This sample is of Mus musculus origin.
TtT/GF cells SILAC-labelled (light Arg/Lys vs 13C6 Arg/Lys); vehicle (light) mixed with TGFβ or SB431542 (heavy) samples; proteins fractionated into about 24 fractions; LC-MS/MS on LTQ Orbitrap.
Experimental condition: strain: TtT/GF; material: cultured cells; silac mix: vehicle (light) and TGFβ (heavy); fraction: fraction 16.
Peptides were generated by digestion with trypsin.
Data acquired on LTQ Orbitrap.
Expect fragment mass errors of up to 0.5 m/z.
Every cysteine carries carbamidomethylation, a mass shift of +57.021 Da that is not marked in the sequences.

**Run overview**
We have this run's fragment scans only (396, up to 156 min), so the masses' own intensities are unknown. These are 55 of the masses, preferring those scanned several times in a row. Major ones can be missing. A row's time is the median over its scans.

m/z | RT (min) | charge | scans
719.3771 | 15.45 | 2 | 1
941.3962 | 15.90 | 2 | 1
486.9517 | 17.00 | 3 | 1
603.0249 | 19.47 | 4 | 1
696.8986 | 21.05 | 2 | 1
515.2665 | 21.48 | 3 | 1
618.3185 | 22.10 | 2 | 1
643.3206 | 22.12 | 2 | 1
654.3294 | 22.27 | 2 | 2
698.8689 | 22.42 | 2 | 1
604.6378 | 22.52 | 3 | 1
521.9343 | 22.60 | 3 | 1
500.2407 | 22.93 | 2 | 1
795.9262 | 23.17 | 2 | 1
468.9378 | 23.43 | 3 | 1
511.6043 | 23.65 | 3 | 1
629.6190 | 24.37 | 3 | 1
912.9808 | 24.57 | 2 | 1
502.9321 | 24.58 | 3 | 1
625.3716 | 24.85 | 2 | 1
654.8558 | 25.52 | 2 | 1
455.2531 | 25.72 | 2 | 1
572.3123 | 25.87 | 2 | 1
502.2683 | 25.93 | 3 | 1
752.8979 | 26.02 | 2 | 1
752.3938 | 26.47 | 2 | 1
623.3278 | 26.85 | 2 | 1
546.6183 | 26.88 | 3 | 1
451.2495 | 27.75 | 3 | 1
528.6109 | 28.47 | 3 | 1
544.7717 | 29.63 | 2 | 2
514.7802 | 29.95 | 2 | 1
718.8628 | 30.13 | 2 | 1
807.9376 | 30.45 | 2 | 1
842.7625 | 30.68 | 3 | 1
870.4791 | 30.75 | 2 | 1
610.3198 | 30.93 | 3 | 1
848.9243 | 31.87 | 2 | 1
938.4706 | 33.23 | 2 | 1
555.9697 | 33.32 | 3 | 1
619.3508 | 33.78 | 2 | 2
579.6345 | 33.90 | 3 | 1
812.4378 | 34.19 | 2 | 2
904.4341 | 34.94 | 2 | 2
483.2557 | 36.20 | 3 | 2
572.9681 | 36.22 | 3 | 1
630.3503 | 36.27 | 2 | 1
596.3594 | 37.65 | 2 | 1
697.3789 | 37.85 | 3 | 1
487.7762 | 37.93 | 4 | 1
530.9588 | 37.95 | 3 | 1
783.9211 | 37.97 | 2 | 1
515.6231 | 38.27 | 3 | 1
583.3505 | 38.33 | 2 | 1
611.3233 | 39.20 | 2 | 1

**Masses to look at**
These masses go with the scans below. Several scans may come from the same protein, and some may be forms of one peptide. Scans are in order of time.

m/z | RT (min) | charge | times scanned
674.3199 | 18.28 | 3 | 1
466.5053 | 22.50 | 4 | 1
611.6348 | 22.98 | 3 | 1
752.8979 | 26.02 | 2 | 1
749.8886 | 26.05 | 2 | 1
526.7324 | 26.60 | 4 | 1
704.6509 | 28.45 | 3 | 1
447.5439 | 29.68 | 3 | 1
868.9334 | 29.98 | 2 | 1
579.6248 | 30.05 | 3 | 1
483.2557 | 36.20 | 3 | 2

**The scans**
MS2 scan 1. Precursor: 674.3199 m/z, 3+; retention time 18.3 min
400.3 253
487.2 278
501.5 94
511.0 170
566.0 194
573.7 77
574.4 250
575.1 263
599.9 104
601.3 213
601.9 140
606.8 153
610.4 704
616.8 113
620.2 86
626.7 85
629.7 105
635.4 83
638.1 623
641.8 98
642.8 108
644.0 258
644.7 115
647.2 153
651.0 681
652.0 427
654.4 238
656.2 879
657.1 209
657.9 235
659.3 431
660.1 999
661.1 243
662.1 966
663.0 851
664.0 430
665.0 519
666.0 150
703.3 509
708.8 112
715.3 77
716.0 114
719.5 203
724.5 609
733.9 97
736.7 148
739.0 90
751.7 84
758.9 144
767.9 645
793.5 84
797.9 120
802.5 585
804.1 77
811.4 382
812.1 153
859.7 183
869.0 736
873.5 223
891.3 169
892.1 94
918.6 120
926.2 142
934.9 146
Peptide: GQVPGHASQGTQAVESSCSK[Label:13C(6)], probability 99%
Explained peaks:
m/z 400.3: y3
m/z 487.2: y4
m/z 511.0: b11(2+)
m/z 573.7: y17-18(3+)
m/z 574.4: y5
m/z 575.1: b12(2+)
m/z 610.4: b13(2+)
m/z 644.7: y12(2+)
m/z 660.1: b14(2+)
m/z 703.3: y6
m/z 724.5: b15(2+)
m/z 767.9: b16(2+)
m/z 802.5: y7
m/z 811.4: b17(2+)
m/z 869.0: y17(2+)
m/z 873.5: y8
m/z 918.6: y18(2+)
m/z 934.9: b19(2+)

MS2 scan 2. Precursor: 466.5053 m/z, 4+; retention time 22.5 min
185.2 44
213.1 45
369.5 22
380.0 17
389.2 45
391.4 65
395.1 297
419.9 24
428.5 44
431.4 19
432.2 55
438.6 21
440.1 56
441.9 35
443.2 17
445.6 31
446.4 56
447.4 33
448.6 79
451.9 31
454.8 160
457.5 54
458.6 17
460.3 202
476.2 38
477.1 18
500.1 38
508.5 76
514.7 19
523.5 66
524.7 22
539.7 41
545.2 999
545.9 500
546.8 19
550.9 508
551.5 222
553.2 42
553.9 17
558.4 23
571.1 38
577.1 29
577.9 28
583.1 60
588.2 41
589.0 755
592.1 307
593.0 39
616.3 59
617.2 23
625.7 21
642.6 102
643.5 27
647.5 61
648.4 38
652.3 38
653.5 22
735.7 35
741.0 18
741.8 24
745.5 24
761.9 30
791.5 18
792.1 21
Peptide: VLQCHK[Label:13C(6)]PVHAEYLEK[Label:13C(6)], probability 99%
Explained peaks:
m/z 185.2: a2
m/z 213.1: b2
m/z 395.1: y3
m/z 550.9: y13(3+)
m/z 558.4: y4
m/z 589.0: b10(2+) or y14(3+)
m/z 761.9: y12(2+)

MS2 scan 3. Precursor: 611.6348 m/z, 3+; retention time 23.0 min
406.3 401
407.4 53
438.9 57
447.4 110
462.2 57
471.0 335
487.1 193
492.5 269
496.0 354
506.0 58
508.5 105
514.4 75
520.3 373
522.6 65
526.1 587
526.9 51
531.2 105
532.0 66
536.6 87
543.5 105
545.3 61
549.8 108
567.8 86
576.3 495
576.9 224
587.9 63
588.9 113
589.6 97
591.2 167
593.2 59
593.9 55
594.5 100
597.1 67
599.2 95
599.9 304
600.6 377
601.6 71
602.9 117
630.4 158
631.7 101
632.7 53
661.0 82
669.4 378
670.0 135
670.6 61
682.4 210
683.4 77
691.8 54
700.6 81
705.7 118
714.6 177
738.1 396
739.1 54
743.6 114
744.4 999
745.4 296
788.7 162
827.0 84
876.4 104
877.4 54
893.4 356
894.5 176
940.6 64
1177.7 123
Peptide: WATHGEPNPVNSHPQR[Label:13C(6)], probability 99%
Explained peaks:
m/z 406.3: y3
m/z 407.4: y3 13C
m/z 447.4: b8(2+)
m/z 471.0: y8(2+)
m/z 492.5: y13(3+)
m/z 496.0: b9(2+)
m/z 526.1: y14(3+)
m/z 545.3: b10(2+)
m/z 549.8: y15(3+)
m/z 576.3: y10(2+)
m/z 630.4: y5
m/z 669.4: y12(2+)
m/z 682.4: b6
m/z 683.4: b6 13C
m/z 714.6: b13(2+)
m/z 738.1: y13(2+)
m/z 744.4: y6
m/z 745.4: y6 13C
m/z 788.7: y14(2+)
m/z 827.0: b15(2+)
m/z 876.4: b8-17
m/z 877.4: b8-17 13C
m/z 893.4: b8
m/z 894.5: b8 13C
m/z 940.6: y8

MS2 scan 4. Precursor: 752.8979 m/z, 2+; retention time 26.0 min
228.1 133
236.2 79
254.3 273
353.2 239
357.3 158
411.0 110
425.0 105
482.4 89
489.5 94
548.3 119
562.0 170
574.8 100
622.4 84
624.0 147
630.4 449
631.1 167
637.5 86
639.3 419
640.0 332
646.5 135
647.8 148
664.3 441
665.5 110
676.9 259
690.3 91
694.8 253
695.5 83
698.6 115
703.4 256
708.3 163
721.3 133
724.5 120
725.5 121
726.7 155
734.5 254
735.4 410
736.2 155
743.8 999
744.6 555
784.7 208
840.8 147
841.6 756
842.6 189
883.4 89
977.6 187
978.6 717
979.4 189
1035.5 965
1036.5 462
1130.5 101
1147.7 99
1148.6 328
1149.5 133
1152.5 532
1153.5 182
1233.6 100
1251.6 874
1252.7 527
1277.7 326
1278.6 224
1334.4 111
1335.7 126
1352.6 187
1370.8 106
Peptide: VQELGHGCSALVTK[Label:13C(6)], probability 99%
Explained peaks:
m/z 228.1: b2
m/z 236.2: y2-18
m/z 254.3: y2
m/z 353.2: y3
m/z 357.3: b3
m/z 574.8: y11(2+)
m/z 639.3: y12(2+)
m/z 664.3: b6
m/z 665.5: b6 13C
m/z 676.9: b13(2+)
m/z 703.4: y13(2+) or b7-18
m/z 721.3: b7
m/z 743.8: prec-18(2+)
m/z 841.6: y8
m/z 842.6: y8 13C
m/z 978.6: y9
m/z 979.4: y9 13C
m/z 1035.5: y10
m/z 1036.5: y10 13C
m/z 1148.6: y11
m/z 1149.5: y11 13C
m/z 1152.5: b11
m/z 1153.5: b11 13C
m/z 1233.6: b12-18
m/z 1251.6: b12
m/z 1252.7: b12 13C
m/z 1277.7: y12
m/z 1278.6: y12 13C
m/z 1335.7: b13-17
m/z 1352.6: b13

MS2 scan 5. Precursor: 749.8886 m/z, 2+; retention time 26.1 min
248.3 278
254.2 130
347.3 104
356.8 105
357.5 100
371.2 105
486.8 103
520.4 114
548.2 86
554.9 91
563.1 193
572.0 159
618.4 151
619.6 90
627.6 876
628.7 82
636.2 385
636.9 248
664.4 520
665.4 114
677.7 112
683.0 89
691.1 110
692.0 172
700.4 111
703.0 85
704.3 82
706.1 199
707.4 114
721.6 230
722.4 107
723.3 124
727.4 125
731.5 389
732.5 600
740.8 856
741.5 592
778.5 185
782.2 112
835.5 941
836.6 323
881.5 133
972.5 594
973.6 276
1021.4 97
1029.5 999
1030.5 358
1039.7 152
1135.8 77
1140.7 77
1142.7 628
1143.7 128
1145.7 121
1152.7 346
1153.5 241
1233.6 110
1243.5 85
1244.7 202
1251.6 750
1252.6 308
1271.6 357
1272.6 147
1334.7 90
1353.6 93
Relative to scan 4, the neutral mass is about 6.02 Da lighter. Recurring here: scan 4's b6, b7, b11 and b12. Moved by the same mass: scan 4's y2 to 248.3, y3 to 347.3, y8 to 835.5, y9 to 972.5, y10 to 1029.5.
Peptide: VQELGHGCSALVTK, probability 99%
Explained peaks:
m/z 248.3: y2
m/z 347.3: y3
m/z 486.8: y9(2+)
m/z 520.4: b10(2+)
m/z 572.0: y11(2+)
m/z 618.4: y6
m/z 664.4: b6
m/z 665.4: b6 13C
m/z 700.4: y13(2+)
m/z 704.3: b7-17
m/z 721.6: b7
m/z 722.4: b7 13C
m/z 740.8: prec-18(2+)
m/z 778.5: y7
m/z 835.5: y8
m/z 836.6: y8 13C
m/z 881.5: b8
m/z 972.5: y9
m/z 973.6: y9 13C
m/z 1021.4: b10-18
m/z 1029.5: y10
m/z 1030.5: y10 13C
m/z 1039.7: b10
m/z 1135.8: b11-17
m/z 1142.7: y11
m/z 1143.7: y11 13C
m/z 1152.7: b11
m/z 1153.5: b11 13C
m/z 1233.6: b12-18
m/z 1251.6: b12
m/z 1252.6: b12 13C
m/z 1271.6: y12
m/z 1272.6: y12 13C
m/z 1334.7: b13-18

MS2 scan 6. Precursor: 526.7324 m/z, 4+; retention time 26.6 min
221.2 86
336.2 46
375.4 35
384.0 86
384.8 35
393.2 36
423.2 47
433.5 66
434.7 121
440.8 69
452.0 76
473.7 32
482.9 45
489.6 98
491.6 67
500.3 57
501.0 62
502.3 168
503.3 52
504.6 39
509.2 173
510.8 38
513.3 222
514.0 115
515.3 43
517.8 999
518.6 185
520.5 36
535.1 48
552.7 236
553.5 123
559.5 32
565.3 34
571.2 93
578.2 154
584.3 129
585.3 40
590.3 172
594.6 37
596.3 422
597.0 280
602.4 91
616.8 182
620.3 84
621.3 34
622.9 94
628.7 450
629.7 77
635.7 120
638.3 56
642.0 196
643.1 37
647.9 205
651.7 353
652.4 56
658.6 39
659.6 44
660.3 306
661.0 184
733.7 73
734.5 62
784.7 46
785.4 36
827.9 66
Peptide: YGDGGSTFQSTTGHCVHMR[Label:13C(6)], probability 99%
Explained peaks:
m/z 221.2: b2
m/z 336.2: b3
m/z 489.6: y12(3+)
m/z 502.3: y8(2+)
m/z 509.2: a6
m/z 552.7: y9(2+) or y14(3+)
m/z 596.3: y10(2+)
m/z 620.3: b7-18
m/z 621.3: b7-18 13C
m/z 628.7: y17(3+)
m/z 638.3: b7
m/z 647.9: y18(3+)
m/z 660.3: y11(2+)
m/z 785.4: b8
m/z 827.9: y14(2+)

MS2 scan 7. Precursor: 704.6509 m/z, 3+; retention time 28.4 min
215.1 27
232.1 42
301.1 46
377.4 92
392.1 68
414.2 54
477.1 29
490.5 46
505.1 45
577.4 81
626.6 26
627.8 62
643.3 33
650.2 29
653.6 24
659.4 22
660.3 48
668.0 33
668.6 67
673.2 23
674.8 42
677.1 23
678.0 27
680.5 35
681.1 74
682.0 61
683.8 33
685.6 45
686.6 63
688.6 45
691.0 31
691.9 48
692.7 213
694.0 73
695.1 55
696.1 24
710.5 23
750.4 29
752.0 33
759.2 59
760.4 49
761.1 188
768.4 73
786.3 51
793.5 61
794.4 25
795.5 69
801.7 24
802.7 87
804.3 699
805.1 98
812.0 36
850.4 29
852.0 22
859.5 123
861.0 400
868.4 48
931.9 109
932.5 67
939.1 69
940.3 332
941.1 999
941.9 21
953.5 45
Peptide: ACCISTGGHSQCSESLPVR[Label:13C(6)], probability 99%
Explained peaks:
m/z 232.1: b2
m/z 377.4: y3
m/z 392.1: b3
m/z 505.1: b4
m/z 577.4: y5
m/z 710.5: y13(2+)
m/z 750.4: b7
m/z 761.1: y14(2+)
m/z 793.5: y7
m/z 794.4: y7 13C
m/z 802.7: b15-18(2+)
m/z 804.3: y15(2+)
m/z 859.5: b16-18(2+)
m/z 861.0: y16(2+)
m/z 931.9: y17-18(2+)
m/z 941.1: y17(2+)
m/z 953.5: y8

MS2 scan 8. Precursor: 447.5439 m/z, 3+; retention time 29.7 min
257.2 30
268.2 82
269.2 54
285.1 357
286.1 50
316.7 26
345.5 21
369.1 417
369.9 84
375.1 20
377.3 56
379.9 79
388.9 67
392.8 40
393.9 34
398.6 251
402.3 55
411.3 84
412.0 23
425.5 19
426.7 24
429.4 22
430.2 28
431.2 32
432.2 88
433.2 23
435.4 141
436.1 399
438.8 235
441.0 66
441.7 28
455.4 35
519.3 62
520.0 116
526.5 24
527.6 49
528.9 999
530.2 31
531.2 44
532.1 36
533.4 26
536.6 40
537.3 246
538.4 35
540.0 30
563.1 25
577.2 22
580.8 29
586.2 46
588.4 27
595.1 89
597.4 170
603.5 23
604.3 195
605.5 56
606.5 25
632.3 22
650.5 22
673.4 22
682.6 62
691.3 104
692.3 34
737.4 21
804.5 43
Peptide: FHFGDSLCSHK[Label:13C(6)], probability 99%
Explained peaks:
m/z 257.2: a2
m/z 285.1: b2
m/z 369.1: y6(2+)
m/z 377.3: y3
m/z 398.6: y10(3+)
m/z 426.7: y7(2+)
m/z 432.2: b3
m/z 433.2: b3 13C
m/z 520.0: y9-18(2+)
m/z 528.9: y9(2+)
m/z 537.3: y4
m/z 538.4: y4 13C
m/z 595.1: b10(2+)
m/z 597.4: y10(2+)
m/z 604.3: b5
m/z 605.5: b5 13C
m/z 691.3: b6
m/z 692.3: b6 13C
m/z 737.4: y6
m/z 804.5: b7

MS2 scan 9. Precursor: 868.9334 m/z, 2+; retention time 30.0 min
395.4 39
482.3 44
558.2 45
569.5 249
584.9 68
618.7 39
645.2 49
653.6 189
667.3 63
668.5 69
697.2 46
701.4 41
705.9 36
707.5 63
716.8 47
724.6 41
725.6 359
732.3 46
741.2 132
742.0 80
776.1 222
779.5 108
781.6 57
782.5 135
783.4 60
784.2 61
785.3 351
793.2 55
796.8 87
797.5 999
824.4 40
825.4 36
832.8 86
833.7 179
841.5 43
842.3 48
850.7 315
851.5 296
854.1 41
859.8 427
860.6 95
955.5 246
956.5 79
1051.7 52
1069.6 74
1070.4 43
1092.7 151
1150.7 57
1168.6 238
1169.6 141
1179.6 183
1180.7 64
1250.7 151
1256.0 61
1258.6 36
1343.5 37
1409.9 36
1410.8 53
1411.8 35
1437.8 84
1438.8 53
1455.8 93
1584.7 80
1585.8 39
Peptide: APSACASHSSLVSSIEK[Label:13C(6)], probability 99%
Explained peaks:
m/z 395.4: y3
m/z 482.3: y4
m/z 558.2: b6
m/z 569.5: y5
m/z 645.2: b7
m/z 668.5: y6
m/z 705.9: y13(2+)
m/z 776.1: y15-18(2+)
m/z 781.6: y7
m/z 782.5: b8
m/z 783.4: b8 13C
m/z 785.3: y15(2+)
m/z 833.7: y16(2+)
m/z 841.5: a9
m/z 859.8: prec-18(2+)
m/z 955.5: y9
m/z 1069.6: b11
m/z 1070.4: b11 13C
m/z 1092.7: y10
m/z 1168.6: b12
m/z 1169.6: b12 13C
m/z 1179.6: y11
m/z 1180.7: y11 13C
m/z 1250.7: y12
m/z 1410.8: y13
m/z 1411.8: y13 13C
m/z 1437.8: b15-18
m/z 1438.8: b15-18 13C
m/z 1455.8: b15
m/z 1584.7: b16
m/z 1585.8: b16 13C

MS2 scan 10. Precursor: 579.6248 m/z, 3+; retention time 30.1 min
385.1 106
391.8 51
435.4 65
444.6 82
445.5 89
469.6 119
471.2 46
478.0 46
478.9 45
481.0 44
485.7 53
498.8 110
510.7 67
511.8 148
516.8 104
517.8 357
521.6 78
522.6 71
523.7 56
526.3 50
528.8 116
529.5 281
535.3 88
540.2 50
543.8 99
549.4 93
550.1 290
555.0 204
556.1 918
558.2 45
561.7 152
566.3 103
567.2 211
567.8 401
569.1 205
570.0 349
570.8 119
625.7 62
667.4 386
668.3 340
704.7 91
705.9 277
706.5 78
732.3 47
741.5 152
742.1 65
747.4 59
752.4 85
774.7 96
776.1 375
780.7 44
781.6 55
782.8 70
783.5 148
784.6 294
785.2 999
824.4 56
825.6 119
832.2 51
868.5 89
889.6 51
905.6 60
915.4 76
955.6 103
Same neutral mass as scan 9, at another charge and at about the same time. The peaks in common include scan 9's b6, y7, y9, y13(2+) and y15(2+).
Peptide: APSACASHSSLVSSIEK[Label:13C(6)], probability 99%
Explained peaks:
m/z 535.3: b11(2+)
m/z 540.2: b6-18
m/z 556.1: y16(3+)
m/z 558.2: b6
m/z 625.7: y12(2+)
m/z 705.9: y13(2+)
m/z 741.5: y14(2+)
m/z 781.6: y7
m/z 785.2: y15(2+)
m/z 868.5: y8
m/z 955.6: y9

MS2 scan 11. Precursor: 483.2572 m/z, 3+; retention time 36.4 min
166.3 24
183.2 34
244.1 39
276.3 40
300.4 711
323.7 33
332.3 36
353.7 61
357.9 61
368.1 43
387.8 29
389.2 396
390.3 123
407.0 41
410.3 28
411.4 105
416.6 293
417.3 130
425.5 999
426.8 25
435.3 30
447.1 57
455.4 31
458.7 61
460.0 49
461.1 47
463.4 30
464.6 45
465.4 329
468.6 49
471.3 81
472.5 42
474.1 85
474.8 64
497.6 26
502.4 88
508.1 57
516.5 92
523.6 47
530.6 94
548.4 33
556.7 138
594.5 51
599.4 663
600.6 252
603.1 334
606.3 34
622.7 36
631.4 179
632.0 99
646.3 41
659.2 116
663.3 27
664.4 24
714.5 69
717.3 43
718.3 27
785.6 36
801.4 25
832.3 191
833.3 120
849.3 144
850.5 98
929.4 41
Peptide: WGPNHAADPIITR, probability 90%
Explained peaks:
m/z 244.1: b2
m/z 276.3: y2
m/z 300.4: y5(2+)
m/z 357.9: y6(2+)
m/z 389.2: y3
m/z 390.3: y3 13C
m/z 416.6: b8-17(2+) or b8-18(2+)
m/z 425.5: b8(2+)
m/z 474.1: b9(2+)
m/z 502.4: y4
m/z 530.6: b10(2+)
m/z 599.4: y5
m/z 603.1: y11(2+)
m/z 631.4: y12(2+)
m/z 663.3: b6
m/z 714.5: y6
m/z 717.3: b7-17
m/z 785.6: y7
m/z 832.3: b8-17
m/z 833.3: b8-17 13C
m/z 849.3: b8
m/z 850.5: b8 13C
m/z 929.4: b9-17

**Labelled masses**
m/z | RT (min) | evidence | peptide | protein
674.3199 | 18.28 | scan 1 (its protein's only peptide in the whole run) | GQVPGHASQGTQAVESSCSK[Label:13C(6)] | Luzp1 (rests on one peptide)
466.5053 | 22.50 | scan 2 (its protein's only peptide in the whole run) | VLQCHK[Label:13C(6)]PVHAEYLEK[Label:13C(6)] | Nudt4 (or a close relative) (rests on one peptide)
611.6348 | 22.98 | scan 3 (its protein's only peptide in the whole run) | WATHGEPNPVNSHPQR[Label:13C(6)] | Gfpt1 (rests on one peptide)
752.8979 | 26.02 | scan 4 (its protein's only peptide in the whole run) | VQELGHGCSALVTK[Label:13C(6)] | Tln1 (rests on one peptide)
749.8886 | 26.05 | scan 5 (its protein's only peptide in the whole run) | VQELGHGCSALVTK | Tln1 (rests on one peptide)
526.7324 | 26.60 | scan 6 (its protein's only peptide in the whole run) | YGDGGSTFQSTTGHCVHMR[Label:13C(6)] | Hnrnph1 (rests on one peptide)
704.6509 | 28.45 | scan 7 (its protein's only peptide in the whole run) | ACCISTGGHSQCSESLPVR[Label:13C(6)] | Fndc3b (rests on one peptide)
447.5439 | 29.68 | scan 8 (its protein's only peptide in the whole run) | FHFGDSLCSHK[Label:13C(6)] | Pmpcb (rests on one peptide)
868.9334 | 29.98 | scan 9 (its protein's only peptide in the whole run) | APSACASHSSLVSSIEK[Label:13C(6)] | Phldb1 (rests on one peptide)
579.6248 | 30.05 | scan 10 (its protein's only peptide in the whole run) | APSACASHSSLVSSIEK[Label:13C(6)] | Phldb1 (rests on one peptide)
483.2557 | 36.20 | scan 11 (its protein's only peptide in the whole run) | WGPNHAADPIITR | Nudt9 (rests on one peptide)